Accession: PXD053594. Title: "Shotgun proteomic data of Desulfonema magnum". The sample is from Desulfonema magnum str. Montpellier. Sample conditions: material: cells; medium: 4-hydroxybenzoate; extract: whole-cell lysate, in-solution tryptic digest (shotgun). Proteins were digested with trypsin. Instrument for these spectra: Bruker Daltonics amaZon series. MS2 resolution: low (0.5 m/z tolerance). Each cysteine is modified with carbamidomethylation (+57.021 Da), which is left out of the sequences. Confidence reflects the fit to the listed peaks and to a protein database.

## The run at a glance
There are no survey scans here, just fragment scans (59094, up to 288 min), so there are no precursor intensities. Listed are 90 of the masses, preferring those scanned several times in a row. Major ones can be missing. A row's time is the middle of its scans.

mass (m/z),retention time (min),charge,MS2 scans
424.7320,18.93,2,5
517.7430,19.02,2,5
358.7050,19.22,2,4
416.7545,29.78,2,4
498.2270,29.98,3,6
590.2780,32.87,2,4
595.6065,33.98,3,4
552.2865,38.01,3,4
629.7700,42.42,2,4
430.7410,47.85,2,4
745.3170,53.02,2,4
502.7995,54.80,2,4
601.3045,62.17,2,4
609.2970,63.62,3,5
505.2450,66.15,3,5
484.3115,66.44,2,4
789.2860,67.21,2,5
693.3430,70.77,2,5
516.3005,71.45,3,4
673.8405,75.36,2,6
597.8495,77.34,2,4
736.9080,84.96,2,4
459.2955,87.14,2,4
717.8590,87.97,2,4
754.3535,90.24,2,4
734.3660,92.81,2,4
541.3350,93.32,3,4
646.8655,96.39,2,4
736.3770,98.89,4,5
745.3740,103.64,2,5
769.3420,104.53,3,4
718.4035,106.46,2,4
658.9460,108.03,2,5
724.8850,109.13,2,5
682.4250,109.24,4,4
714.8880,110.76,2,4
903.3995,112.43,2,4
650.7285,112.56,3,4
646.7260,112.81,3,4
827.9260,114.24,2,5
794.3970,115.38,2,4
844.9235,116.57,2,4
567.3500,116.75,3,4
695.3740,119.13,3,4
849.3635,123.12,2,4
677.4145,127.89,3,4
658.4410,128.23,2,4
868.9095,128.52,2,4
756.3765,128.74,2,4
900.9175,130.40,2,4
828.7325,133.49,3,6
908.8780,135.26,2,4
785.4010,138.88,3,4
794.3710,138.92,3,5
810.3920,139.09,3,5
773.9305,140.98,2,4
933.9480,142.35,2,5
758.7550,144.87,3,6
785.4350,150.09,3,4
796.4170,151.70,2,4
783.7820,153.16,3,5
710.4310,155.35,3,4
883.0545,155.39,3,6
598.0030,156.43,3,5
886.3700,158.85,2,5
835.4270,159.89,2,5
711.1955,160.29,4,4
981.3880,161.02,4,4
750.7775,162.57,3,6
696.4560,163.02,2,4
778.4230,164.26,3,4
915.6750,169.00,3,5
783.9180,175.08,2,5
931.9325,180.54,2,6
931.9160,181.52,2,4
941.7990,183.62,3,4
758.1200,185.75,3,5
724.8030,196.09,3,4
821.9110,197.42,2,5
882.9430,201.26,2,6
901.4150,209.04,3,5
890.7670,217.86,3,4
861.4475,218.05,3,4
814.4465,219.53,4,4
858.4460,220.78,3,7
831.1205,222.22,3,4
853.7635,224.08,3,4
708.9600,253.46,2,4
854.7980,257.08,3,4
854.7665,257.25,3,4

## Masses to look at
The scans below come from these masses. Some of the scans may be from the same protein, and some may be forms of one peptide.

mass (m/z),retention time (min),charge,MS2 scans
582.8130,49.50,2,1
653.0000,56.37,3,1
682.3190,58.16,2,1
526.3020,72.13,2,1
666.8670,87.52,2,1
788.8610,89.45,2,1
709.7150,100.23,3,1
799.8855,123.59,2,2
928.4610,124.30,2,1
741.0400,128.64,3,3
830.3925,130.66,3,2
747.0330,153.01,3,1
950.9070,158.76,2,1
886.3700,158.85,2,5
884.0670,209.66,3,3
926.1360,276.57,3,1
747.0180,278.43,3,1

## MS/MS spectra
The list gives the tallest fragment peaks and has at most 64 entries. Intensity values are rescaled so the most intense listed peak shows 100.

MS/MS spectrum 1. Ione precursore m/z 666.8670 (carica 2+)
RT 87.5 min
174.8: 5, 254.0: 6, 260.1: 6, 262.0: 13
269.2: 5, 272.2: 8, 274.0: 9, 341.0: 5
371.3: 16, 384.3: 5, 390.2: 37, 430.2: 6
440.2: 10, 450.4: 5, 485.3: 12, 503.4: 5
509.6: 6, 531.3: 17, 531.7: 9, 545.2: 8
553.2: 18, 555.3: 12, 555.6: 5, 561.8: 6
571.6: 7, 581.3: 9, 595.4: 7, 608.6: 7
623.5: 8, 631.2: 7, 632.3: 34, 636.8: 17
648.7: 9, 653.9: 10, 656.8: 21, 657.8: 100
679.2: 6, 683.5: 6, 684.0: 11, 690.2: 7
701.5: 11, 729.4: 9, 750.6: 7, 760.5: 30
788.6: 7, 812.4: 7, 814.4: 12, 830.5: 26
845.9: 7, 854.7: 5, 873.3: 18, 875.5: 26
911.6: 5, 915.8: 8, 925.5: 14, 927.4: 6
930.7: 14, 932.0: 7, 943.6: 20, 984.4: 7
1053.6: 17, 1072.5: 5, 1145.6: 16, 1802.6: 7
Peak identities:
| m/z | ion |
|---|---|
| 262.0 | y2 |
| 272.2 | b3 |
| 390.2 | y3 |
| 485.3 | y4-18 |
| 503.4 | y4 |
| 531.3 | y9^2 |
| 555.3 | b6-18 |
| 581.3 | y10^2 |
| 632.3 | y5 |
| 657.8 | parent-18^2 |
| 683.5 | b7-18 |
| 701.5 | b7 |
| 760.5 | y6 |
| 812.4 | b8-18 |
| 830.5 | b8 |
| 873.3 | y7 |
| 925.5 | b9-18 |
| 930.7 | y8 |
| 943.6 | b9 |
| 1053.6 | b10-18 |
Peptide candidates:
* ATVMGLQELQSR 0.99
Source protein: Small ribosomal subunit protein uS5 (rpsE, A0A975BH33)

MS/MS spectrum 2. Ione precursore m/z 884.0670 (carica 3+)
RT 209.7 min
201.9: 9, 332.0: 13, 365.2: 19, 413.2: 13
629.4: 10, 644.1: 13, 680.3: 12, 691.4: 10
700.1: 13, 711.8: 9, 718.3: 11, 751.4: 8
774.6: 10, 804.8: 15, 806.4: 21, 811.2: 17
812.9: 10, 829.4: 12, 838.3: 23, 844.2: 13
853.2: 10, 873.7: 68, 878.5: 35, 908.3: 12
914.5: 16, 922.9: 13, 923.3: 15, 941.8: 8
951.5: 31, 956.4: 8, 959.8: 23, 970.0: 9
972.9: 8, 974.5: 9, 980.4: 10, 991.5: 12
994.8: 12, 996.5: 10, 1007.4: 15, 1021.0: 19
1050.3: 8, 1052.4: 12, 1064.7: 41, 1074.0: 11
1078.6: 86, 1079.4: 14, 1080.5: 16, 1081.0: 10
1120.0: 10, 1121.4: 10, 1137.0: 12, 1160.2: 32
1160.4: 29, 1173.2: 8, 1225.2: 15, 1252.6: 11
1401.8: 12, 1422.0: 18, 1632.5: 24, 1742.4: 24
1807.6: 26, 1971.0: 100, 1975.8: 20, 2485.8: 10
Peak identities:
| m/z | ion |
|---|---|
| 332.0 | b3 |
| 644.1 | y11^2 |
| 680.3 | b6 |
| 691.4 | y6 |
| 718.3 | y12^2 |
| 774.6 | y13^2 |
| 806.4 | y7 |
| 873.7 | b14^2 |
| 878.5 | parent-18^3 |
| 923.3 | b15^2 |
| 956.4 | b8-18 |
| 974.5 | b8 |
| 980.4 | b16^2 |
| 1050.3 | y17^2 |
| 1078.6 | y18^2 |
| 1080.5 | b18^2 |
| 1137.0 | b19^2 |
| 1160.2 | y19^2 |
| 1252.6 | b21^2 |
| 1971.0 | y16 |
Peptide candidates:
* SDEYGQYMELFNHMVDSILACK 0.99
Source protein: 6-oxocyclohex-1-ene-1-carbonyl-CoA hydratase (oah, A0A975BRH0)

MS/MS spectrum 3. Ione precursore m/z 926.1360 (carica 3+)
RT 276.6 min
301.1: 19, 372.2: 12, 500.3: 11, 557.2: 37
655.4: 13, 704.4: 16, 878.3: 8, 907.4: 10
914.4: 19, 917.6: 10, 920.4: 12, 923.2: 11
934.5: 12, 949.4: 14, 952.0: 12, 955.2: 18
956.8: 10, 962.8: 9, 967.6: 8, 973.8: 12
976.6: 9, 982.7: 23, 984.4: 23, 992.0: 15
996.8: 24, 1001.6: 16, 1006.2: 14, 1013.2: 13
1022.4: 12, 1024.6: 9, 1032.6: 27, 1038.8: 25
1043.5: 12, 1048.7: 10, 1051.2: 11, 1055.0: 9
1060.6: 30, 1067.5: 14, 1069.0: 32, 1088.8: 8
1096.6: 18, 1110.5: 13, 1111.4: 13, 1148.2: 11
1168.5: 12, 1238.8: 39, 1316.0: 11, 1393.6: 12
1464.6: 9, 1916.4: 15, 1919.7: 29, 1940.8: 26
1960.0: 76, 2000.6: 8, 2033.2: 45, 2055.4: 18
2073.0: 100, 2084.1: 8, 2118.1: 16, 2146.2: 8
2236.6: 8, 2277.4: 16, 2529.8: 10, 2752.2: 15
Peak identities:
| m/z | ion |
|---|---|
| 301.1 | y3 |
| 372.2 | y4 |
| 500.3 | y5 |
| 557.2 | y6 |
| 655.4 | b7 |
| 704.4 | y7 |
| 914.4 | b10 |
| 920.4 | parent-18^3 |
| 967.6 | y19^2 |
| 1001.6 | y10 |
| 1110.5 | b22^2 |
| 1238.8 | b25^2 |
| 1316.0 | b27^2 |
| 1960.0 | b20 |
| 2073.0 | b21 |
Peptide candidates:
* VAGGQEIGMACDLAISSDLAIFGQAGPK 0.90
Source protein: 6-oxocyclohex-1-ene-1-carbonyl-CoA hydratase (oah, A0A975BRH0)

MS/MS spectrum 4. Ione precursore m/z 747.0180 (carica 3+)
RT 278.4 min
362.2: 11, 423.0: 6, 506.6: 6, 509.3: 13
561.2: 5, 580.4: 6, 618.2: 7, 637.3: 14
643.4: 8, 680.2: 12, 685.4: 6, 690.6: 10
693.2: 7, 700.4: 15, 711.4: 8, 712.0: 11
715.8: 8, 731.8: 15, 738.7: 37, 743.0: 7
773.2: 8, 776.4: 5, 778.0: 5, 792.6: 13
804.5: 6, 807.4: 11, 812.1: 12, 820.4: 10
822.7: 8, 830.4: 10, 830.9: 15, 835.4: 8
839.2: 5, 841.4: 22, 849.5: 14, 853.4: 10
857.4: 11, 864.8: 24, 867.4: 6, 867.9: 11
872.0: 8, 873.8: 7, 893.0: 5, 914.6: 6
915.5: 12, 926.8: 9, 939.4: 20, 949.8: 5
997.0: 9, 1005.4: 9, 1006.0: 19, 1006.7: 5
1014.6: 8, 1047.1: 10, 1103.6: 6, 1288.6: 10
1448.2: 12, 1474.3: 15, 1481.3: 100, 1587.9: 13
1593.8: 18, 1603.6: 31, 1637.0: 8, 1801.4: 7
Peak identities:
| m/z | ion |
|---|---|
| 362.2 | y3 |
| 509.3 | y4 |
| 580.4 | y5 |
| 637.3 | y6 |
| 643.4 | b12^2 |
| 680.2 | y13^2 |
| 693.2 | b6 |
| 807.4 | b7-17 |
| 830.4 | b16^2 |
| 841.4 | y8 |
| 853.4 | a8 |
| 893.0 | y18-18^2 |
| 939.4 | b18^2 |
| 1047.1 | b20^2 |
Peptide candidates:
* HWLAANMGGEAFLGFGAFNTK 0.99
Source protein: 6-oxocyclohex-1-ene-1-carbonyl-CoA hydratase (oah, A0A975BRH0)

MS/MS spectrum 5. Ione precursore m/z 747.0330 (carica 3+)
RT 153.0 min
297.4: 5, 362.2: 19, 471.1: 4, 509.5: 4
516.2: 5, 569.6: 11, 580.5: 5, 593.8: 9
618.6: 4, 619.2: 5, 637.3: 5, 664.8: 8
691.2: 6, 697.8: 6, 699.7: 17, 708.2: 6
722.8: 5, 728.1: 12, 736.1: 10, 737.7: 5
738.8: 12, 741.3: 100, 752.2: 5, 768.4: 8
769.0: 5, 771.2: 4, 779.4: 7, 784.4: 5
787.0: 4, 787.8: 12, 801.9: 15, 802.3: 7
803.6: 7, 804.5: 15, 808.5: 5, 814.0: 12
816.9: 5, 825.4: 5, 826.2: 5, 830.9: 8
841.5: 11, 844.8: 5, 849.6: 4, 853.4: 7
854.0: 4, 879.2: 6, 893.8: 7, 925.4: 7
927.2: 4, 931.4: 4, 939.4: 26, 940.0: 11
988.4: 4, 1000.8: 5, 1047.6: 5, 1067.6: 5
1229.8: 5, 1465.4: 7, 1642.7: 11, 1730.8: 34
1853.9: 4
Same precursor as scan 4, but 125 min earlier. Recurring here: scan 4's b18^2, y3, y5, y6 and y8.
Peak identities:
| m/z | ion |
|---|---|
| 362.2 | y3 |
| 569.6 | b11^2 |
| 580.5 | y5 |
| 637.3 | y6 |
| 699.7 | b13^2 or y14-18^2 |
| 708.2 | y14^2 |
| 728.1 | b14^2 |
| 741.3 | parent-18^3 |
| 784.4 | y7 |
| 801.9 | b15^2 |
| 841.5 | y8 |
| 853.4 | a8 |
| 939.4 | b18^2 |
| 1067.6 | b10 |
| 1642.7 | y16-18 or b16-17 |
| 1730.8 | b17 |
Peptide candidates:
* HWLAANMGGEAFLGFGAFNTK 0.99
Source protein: 6-oxocyclohex-1-ene-1-carbonyl-CoA hydratase (oah, A0A975BRH0)

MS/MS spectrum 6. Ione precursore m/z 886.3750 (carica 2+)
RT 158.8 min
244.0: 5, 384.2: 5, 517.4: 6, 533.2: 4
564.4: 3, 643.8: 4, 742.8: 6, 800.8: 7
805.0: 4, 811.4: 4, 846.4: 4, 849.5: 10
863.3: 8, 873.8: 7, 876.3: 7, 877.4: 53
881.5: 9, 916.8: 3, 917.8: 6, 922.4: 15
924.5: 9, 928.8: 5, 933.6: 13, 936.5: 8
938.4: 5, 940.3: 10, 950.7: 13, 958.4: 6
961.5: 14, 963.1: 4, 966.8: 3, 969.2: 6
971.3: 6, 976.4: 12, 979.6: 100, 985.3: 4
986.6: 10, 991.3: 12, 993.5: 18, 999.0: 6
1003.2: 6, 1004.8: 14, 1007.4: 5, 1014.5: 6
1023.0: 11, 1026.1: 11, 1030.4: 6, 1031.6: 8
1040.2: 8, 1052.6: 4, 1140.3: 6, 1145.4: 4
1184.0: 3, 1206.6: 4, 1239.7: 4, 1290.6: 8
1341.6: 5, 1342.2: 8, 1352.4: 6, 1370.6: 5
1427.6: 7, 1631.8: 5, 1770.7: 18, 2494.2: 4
Peak identities:
| m/z | ion |
|---|---|
| 244.0 | y2 |
| 742.8 | y13^2 |
| 877.4 | parent-18^2 |
| 922.4 | b7-18 |
| 940.3 | b7 |
| 961.5 | y9-18 |
| 979.6 | y9 |
| 993.5 | b8-18 |
| 1140.3 | b9 |
| 1427.6 | b12 |
Peptide candidates:
* TWNMEMFAEVMGTPK 0.99
Source protein: 6-oxocyclohex-1-ene-1-carbonyl-CoA hydratase (oah, A0A975BRH0)

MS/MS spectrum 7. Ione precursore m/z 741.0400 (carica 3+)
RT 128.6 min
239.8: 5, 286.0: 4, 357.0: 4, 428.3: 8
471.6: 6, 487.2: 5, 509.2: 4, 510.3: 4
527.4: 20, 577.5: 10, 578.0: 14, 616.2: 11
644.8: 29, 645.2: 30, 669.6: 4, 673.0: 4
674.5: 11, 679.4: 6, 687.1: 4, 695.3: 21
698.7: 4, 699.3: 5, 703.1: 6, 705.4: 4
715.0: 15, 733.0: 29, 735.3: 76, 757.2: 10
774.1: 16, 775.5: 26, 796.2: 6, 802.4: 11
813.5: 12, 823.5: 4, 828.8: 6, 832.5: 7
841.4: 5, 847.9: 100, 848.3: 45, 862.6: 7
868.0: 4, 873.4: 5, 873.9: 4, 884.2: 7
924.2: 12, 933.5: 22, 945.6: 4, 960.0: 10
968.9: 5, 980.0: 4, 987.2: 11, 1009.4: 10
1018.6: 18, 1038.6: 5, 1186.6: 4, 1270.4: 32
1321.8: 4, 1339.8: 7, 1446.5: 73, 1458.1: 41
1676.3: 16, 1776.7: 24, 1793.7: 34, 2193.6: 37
Peak identities:
| m/z | ion |
|---|---|
| 428.3 | b5 |
| 527.4 | b6 |
| 577.5 | y6 |
| 616.2 | y11^2 |
| 645.2 | y12^2 |
| 669.6 | b14^2 |
| 674.5 | b7 |
| 695.3 | y13^2 |
| 715.0 | y14-18^2 |
| 735.3 | parent-18^3 |
| 775.5 | b8 |
| 832.5 | b9 |
| 847.9 | y16^2 |
| 873.4 | b17^2 |
| 924.2 | y18-18^2 |
| 933.5 | b10 |
| 987.2 | b20^2 |
| 1009.4 | y20-17^2 or y20-18^2 |
| 1446.5 | y14 |
| 1793.7 | y17 |
Peptide candidates:
* SVVAAVFTGTGPYSFCTGGNTK 0.99
Source protein: 6-oxocyclohex-1-ene-1-carbonyl-CoA hydratase (oah, A0A975BRH0)

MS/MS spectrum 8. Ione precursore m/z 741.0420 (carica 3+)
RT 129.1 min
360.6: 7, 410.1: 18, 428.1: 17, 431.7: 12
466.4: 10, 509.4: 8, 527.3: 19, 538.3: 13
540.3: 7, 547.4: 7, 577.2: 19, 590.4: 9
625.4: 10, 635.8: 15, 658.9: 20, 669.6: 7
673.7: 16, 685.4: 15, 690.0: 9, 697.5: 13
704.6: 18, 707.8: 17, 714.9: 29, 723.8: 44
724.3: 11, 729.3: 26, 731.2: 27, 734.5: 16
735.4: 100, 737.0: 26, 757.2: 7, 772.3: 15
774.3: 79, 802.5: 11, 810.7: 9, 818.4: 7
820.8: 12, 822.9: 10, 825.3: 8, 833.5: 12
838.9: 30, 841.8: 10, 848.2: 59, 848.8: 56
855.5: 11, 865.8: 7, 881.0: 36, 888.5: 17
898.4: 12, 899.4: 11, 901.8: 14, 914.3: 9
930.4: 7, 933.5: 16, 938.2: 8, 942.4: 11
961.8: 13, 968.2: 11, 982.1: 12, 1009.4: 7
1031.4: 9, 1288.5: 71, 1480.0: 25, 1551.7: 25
The same precursor as scan 7. The peaks in common include that scan's b5, b6, b10, b14^2, y6 and y16^2.
Peak identities:
| m/z | ion |
|---|---|
| 410.1 | b5-18 |
| 428.1 | b5 |
| 527.3 | b6 |
| 577.2 | y6 |
| 635.8 | y12-18^2 |
| 669.6 | b14^2 |
| 714.9 | y14-18^2 |
| 723.8 | y14^2 |
| 757.2 | b8-18 |
| 774.3 | y15^2 |
| 822.9 | b16^2 |
| 838.9 | y16-18^2 |
| 848.2 | y16^2 |
| 901.8 | b18^2 |
| 930.4 | b19^2 |
| 933.5 | b10 |
| 1288.5 | y12 |
Peptide candidates:
* SVVAAVFTGTGPYSFCTGGNTK 0.90
Source protein: 6-oxocyclohex-1-ene-1-carbonyl-CoA hydratase (oah, A0A975BRH0)

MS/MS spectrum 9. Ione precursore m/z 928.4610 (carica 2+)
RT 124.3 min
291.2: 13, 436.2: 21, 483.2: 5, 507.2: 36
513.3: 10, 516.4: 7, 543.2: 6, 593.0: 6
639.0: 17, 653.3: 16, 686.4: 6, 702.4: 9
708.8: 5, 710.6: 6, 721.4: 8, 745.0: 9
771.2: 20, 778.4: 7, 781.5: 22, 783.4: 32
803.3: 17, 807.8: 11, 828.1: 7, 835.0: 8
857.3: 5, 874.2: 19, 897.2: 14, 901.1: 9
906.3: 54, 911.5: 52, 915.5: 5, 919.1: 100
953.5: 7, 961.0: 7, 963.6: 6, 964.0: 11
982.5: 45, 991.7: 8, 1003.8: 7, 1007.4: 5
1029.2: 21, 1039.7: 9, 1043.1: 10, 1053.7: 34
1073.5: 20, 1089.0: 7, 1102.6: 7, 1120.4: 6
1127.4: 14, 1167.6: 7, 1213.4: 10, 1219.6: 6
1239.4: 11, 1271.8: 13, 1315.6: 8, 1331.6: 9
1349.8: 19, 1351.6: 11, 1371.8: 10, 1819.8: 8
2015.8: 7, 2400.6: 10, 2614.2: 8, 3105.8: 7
Peak identities:
| m/z | ion |
|---|---|
| 436.2 | y3 |
| 507.2 | y4 |
| 783.4 | y6 |
| 803.3 | b7 |
| 807.8 | y14^2 |
| 857.3 | b8-17 |
| 874.2 | b8 |
| 911.5 | y7 |
| 919.1 | parent-18^2 |
| 982.5 | y8 |
| 1053.7 | y9 |
| 1073.5 | b10 |
| 1219.6 | b11-17 |
| 1271.8 | y11 |
| 1331.6 | b12-18 |
| 1349.8 | b12 |
Peptide candidates:
* LEVNEAFAAQYLACEK 0.99
Source protein: Acetyl-CoA acetyltransferase (thlA2, A0A975BKY1)

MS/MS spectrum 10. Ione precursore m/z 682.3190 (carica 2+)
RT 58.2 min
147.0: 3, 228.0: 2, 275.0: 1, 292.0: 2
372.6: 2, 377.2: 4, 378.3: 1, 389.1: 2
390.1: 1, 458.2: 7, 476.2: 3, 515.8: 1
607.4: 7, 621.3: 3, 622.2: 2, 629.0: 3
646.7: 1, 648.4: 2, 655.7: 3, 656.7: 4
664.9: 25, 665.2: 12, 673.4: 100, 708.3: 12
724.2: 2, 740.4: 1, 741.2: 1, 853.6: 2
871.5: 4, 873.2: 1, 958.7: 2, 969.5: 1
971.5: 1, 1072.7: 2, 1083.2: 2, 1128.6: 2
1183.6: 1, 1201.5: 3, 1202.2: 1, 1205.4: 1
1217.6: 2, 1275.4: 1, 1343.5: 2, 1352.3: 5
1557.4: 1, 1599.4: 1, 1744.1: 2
Peak identities:
| m/z | ion |
|---|---|
| 147.0 | y1 |
| 292.0 | b2 |
| 377.2 | y3 |
| 389.1 | b3-17 |
| 476.2 | b4-17 |
| 607.4 | y5 |
| 673.4 | parent-18^2 |
| 708.3 | y6 |
| 871.5 | y7 |
| 1072.7 | y9 |
Peptide candidates:
* QYNSYTTEMVK 0.99
Source protein: 6-oxocyclohex-1-ene-1-carbonyl-CoA hydratase (oah, A0A975BRH0)

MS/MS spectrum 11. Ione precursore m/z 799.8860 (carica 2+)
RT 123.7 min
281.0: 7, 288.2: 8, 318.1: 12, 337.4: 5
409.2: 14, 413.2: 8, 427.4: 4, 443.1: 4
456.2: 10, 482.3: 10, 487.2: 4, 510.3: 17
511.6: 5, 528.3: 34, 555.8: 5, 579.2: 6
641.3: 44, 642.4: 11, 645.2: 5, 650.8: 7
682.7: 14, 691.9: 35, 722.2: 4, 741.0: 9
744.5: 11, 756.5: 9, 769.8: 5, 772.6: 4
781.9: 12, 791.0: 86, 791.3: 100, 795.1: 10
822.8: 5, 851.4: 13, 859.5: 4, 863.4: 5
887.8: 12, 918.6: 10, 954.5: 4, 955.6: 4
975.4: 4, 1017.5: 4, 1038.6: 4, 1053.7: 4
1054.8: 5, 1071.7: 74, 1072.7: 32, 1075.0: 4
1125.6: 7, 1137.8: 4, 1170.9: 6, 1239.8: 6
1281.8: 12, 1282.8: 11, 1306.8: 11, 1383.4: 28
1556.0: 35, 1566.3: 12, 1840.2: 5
Peak identities:
| m/z | ion |
|---|---|
| 288.2 | y2 |
| 318.1 | b3 |
| 510.3 | b5-18 |
| 528.3 | b5 |
| 641.3 | y11^2 |
| 645.2 | y5 |
| 691.9 | y12^2 |
| 744.5 | y6 |
| 791.3 | parent-18^2 |
| 859.5 | y7 |
| 954.5 | b9 |
| 1071.7 | y9 |
| 1072.7 | y9 M+1 |
| 1281.8 | y11 |
| 1282.8 | y11 M+1 |
Peptide candidates:
* TDTPIPDDVVEELR 0.99
Source protein: D-3-phosphoglycerate dehydrogenase (serA2, A0A975GS90)

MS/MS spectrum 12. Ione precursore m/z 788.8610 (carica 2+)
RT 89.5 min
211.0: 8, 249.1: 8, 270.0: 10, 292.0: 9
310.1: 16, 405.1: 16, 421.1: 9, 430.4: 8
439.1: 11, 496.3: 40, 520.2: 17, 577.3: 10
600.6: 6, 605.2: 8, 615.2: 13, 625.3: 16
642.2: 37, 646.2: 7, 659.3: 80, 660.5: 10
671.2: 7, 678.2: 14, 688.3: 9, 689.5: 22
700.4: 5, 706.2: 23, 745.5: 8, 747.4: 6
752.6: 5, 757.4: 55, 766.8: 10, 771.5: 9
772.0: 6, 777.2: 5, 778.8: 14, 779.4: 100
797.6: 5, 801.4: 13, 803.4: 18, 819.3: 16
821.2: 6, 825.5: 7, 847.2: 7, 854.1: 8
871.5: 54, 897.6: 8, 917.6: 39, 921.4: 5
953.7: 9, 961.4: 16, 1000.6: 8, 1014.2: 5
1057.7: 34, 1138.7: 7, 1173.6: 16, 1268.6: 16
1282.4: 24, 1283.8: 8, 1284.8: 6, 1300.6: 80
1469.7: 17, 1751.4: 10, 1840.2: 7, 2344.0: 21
Peak identities:
| m/z | ion |
|---|---|
| 249.1 | a2 |
| 292.0 | y2-18 |
| 310.1 | y2 |
| 405.1 | b3 |
| 421.1 | y3-18 |
| 439.1 | y3 |
| 496.3 | y4 |
| 520.2 | b4 |
| 577.3 | b5 |
| 642.2 | y5-17 or y11-18^2 |
| 659.3 | y5 |
| 660.5 | y5 M+1 |
| 688.3 | b6-18 |
| 689.5 | b6-17 |
| 706.2 | b6 |
| 779.4 | parent-18^2 |
| 801.4 | b7-18 |
| 819.3 | b7 |
| 871.5 | y7 |
| 1000.6 | y8 |
| 1057.7 | y9 |
| 1138.7 | b10 |
| 1283.8 | y11-17 |
| 1284.8 | y11-17 M+1 |
| 1300.6 | y11 |
Peptide candidates:
* YIQDGEIVYGEYK 0.99
Source protein: 6-oxocyclohex-1-ene-1-carbonyl-CoA hydratase (oah, A0A975BRH0)

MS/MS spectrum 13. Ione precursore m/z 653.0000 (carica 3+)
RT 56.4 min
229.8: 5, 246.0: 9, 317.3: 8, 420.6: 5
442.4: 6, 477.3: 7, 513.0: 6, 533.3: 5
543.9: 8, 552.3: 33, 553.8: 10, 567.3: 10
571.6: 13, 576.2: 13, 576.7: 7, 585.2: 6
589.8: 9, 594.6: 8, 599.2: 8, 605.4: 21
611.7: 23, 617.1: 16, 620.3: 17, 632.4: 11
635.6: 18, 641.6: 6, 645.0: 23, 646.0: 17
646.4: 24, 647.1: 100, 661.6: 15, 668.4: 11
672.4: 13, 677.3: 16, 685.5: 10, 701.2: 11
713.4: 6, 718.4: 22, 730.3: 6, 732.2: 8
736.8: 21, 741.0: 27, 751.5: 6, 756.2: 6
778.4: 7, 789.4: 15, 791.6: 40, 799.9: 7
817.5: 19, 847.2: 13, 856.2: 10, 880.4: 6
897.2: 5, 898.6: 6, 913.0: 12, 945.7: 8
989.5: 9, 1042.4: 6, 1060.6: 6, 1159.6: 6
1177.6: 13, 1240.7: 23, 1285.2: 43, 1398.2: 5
Peak identities:
| m/z | ion |
|---|---|
| 246.0 | b2 |
| 477.3 | y4 |
| 552.3 | y10^2 |
| 571.6 | y15^3 |
| 585.2 | b10^2 |
| 605.4 | y5 |
| 620.3 | b11^2 |
| 647.1 | parent-18^3 |
| 677.3 | b12^2 |
| 718.4 | y6 |
| 741.0 | b13^2 |
| 789.4 | y7 |
| 791.6 | b14^2 |
| 799.9 | y14^2 |
Peptide candidates:
* MNLQRPNANEAIQTSNR 0.99
Source protein: Glutamate synthase domain-containing protein (dnm_065140, A0A975BS83)

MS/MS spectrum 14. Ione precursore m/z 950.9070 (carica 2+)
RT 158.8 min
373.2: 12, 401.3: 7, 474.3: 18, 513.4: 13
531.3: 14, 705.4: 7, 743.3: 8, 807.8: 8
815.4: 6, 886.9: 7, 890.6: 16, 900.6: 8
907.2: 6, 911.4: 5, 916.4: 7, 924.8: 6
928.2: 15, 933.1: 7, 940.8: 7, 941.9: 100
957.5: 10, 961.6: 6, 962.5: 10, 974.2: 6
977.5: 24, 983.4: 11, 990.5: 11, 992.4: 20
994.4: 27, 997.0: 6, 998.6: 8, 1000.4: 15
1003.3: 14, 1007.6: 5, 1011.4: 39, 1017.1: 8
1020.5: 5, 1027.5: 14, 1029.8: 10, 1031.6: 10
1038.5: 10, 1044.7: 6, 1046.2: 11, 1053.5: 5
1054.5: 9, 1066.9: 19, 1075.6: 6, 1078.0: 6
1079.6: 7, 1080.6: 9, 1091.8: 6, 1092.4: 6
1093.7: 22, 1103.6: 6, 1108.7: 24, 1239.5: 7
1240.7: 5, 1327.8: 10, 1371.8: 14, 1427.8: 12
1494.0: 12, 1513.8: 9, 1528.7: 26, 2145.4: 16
Against scan 6, the neutral mass is about 129.06 Da heavier. Shared peaks include scan 6's b12. Moved by the same mass, divided by the ion's charge: scan 6's y2 to 373.2 (y3 here), y9 to 1108.7 (y10 here), y13^2 to 807.8 (y14^2 here).
Peak identities:
| m/z | ion |
|---|---|
| 373.2 | y3 |
| 474.3 | y4 |
| 513.4 | y5-18 |
| 531.3 | y5 |
| 743.3 | y7-18 |
| 807.8 | y14^2 |
| 890.6 | y8 |
| 900.6 | y15^2 |
| 941.9 | parent-18^2 |
| 961.6 | y9 |
| 983.4 | a8 |
| 994.4 | b8-17 |
| 1011.4 | b8 |
| 1091.8 | y10-17 |
| 1108.7 | y10 |
| 1427.8 | b12 |
| 1528.7 | b13 |
Peptide candidates:
* TWNMEMFAEVMGTPKE 0.99
Source protein: 6-oxocyclohex-1-ene-1-carbonyl-CoA hydratase (oah, A0A975BRH0)

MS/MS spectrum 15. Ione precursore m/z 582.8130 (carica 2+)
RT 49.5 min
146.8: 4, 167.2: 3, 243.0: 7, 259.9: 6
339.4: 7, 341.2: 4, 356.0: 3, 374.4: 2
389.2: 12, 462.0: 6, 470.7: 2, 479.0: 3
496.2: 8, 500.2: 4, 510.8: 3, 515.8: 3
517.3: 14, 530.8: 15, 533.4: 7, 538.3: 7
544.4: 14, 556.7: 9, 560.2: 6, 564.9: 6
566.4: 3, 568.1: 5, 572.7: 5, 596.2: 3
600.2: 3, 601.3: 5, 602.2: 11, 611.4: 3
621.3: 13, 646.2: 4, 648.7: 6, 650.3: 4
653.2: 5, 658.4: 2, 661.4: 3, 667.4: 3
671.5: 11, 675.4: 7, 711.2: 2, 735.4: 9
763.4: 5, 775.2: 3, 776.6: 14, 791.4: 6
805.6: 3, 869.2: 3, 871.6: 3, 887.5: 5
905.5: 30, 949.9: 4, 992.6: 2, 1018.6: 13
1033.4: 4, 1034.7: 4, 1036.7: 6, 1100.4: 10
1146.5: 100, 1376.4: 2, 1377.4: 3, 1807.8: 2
Peak identities:
| m/z | ion |
|---|---|
| 374.4 | y3 |
| 389.2 | b3 |
| 517.3 | y9^2 |
| 544.4 | y5 |
| 621.3 | b5 |
| 650.3 | a6 |
| 658.4 | y6-17 |
| 661.4 | b6-17 |
| 675.4 | y6 |
| 763.4 | a7 |
| 776.6 | y7 |
| 791.4 | b7 |
| 905.5 | y8 |
| 1018.6 | b9 |
Peptide candidates:
* MKETMGLLNK 0.99
Source protein: D-3-phosphoglycerate dehydrogenase (serA2, A0A975GS90)

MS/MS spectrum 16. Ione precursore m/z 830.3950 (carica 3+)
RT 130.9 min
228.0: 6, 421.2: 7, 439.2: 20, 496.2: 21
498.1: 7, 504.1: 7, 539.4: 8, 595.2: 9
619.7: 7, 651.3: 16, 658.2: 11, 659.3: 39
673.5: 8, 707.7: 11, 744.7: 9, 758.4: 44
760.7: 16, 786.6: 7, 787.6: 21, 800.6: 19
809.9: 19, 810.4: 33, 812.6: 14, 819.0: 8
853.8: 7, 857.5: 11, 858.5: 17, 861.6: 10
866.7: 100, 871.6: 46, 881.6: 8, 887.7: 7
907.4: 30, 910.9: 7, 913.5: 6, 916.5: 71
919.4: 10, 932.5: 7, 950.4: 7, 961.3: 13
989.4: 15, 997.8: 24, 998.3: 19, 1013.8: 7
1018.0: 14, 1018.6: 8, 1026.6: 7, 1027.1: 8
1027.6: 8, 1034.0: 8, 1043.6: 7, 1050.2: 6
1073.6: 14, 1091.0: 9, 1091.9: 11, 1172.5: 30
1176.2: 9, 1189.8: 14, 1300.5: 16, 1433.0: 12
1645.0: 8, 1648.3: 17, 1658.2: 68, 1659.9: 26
Relative to scan 12, the neutral mass is about 912.46 Da heavier. Shared peaks include that scan's y3, y4, y5, y7 and y11.
Peak identities:
| m/z | ion |
|---|---|
| 421.2 | y3-18 |
| 439.2 | y3 |
| 496.2 | y4 |
| 595.2 | b10^2 |
| 651.3 | y11^2 |
| 659.3 | y5 |
| 707.7 | y12^2 or b12-18^2 |
| 758.4 | y6 |
| 809.9 | b14^2 |
| 857.5 | b15-18^2 |
| 866.7 | b15^2 |
| 871.6 | y7 |
| 913.5 | b8 |
| 961.3 | y16^2 |
| 997.8 | b17^2 |
| 1091.0 | b19^2 |
| 1172.5 | y10 |
| 1300.5 | y11 |
Peptide candidates:
* NPMIITDKYIQDGEIVYGEYK 0.99
Source protein: 6-oxocyclohex-1-ene-1-carbonyl-CoA hydratase (oah, A0A975BRH0)

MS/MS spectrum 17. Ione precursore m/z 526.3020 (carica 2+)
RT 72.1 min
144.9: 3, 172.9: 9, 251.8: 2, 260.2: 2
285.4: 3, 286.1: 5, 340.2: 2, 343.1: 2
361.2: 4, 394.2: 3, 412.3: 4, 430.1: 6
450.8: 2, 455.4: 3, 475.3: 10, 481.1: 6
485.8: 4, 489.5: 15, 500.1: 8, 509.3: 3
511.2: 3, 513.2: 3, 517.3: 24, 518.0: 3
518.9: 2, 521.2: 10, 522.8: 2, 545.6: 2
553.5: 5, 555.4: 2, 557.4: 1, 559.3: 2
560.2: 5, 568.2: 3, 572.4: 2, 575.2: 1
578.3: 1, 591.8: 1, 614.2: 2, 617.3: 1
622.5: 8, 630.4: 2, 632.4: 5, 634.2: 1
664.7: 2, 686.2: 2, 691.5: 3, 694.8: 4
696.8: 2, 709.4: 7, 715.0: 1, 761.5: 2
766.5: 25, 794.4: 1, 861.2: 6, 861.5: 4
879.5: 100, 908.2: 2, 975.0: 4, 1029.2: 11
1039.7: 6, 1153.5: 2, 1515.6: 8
Peak identities:
| m/z | ion |
|---|---|
| 144.9 | a2 |
| 172.9 | b2 |
| 260.2 | y2 |
| 286.1 | b3 |
| 361.2 | y3 |
| 412.3 | b5-18 |
| 430.1 | b5 |
| 475.3 | y5 |
| 517.3 | parent-18^2 |
| 559.3 | b6-18 |
| 622.5 | y6 |
| 709.4 | y7 |
| 766.5 | y8 |
| 861.5 | y9-18 |
| 879.5 | y9 |
Peptide candidates:
* TAIGSFGGTLK 0.99
Source protein: Acetyl-CoA acetyltransferase (thlA2, A0A975BKY1)

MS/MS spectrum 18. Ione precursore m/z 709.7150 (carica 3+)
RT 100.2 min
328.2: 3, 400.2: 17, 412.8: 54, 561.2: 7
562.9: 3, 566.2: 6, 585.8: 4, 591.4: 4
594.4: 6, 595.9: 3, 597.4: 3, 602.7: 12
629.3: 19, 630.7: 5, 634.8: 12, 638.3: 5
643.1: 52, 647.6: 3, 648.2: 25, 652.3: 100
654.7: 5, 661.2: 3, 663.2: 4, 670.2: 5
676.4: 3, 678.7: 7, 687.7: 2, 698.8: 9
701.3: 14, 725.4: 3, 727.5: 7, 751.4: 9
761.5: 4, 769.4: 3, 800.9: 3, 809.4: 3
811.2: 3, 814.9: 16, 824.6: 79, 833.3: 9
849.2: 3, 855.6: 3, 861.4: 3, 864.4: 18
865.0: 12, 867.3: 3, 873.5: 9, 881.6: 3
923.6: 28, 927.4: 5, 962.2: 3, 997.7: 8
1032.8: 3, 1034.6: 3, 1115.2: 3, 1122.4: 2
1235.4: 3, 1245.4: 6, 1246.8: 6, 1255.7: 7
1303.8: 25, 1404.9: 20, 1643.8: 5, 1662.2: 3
Peak identities:
| m/z | ion |
|---|---|
| 400.2 | y3 |
| 412.8 | y7^2 |
| 602.7 | b11^2 |
| 648.2 | y11^2 |
| 652.3 | b12^2 |
| 701.3 | b13^2 |
| 727.5 | y6 |
| 814.9 | b15^2 |
| 824.6 | y7 |
| 833.3 | b8 |
| 864.4 | b16^2 |
| 923.6 | y8 |
| 1303.8 | b12 |
Peptide candidates:
* ATNDGAFREEIVPVEVPQR 0.90
Source protein: Acetyl-CoA acetyltransferase (thlA2, A0A975BKY1)

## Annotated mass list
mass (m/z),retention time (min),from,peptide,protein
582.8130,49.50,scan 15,MKETMGLLNK,serA2
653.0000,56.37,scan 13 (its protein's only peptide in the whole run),MNLQRPNANEAIQTSNR,Glutamate synthase domain-containing protein (A0A975BS83) (rests on one peptide)
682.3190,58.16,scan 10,QYNSYTTEMVK,oah
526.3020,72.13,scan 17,TAIGSFGGTLK,thlA2
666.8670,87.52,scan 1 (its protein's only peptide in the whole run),ATVMGLQELQSR,rpsE (rests on one peptide)
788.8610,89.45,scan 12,YIQDGEIVYGEYK,oah
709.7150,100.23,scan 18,ATNDGAFREEIVPVEVPQR,thlA2
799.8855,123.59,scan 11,TDTPIPDDVVEELR,serA2
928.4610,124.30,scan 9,LEVNEAFAAQYLACEK,thlA2
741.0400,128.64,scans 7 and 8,SVVAAVFTGTGPYSFCTGGNTK,oah
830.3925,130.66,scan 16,NPMIITDKYIQDGEIVYGEYK,oah
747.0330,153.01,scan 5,HWLAANMGGEAFLGFGAFNTK,oah
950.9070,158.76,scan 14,TWNMEMFAEVMGTPKE,oah
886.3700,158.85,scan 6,TWNMEMFAEVMGTPK,oah
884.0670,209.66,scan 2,SDEYGQYMELFNHMVDSILACK,oah
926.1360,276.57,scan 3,VAGGQEIGMACDLAISSDLAIFGQAGPK,oah
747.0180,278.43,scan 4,HWLAANMGGEAFLGFGAFNTK,oah

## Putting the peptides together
- Scans 2, 3, 4, 5, 6, 7, 8, 10, 12, 14 and 16: 9 peptides of 6-oxocyclohex-1-ene-1-carbonyl-CoA hydratase (oah, A0A975BRH0). These scans cover residues 63-73, 87-108, 118-139, 151-178, 237-257, 324-344 and 366-381 of its 381 residues.
- Scans 9, 17 and 18: 3 peptides of Acetyl-CoA acetyltransferase (thlA2, A0A975BKY1). These scans cover residues 170-180, 369-387 and 495-510 of its 574 residues.
- Scans 11 and 15: 2 peptides of D-3-phosphoglycerate dehydrogenase (serA2, A0A975GS90). These scans cover residues 205-214 and 500-513 of its 526 residues.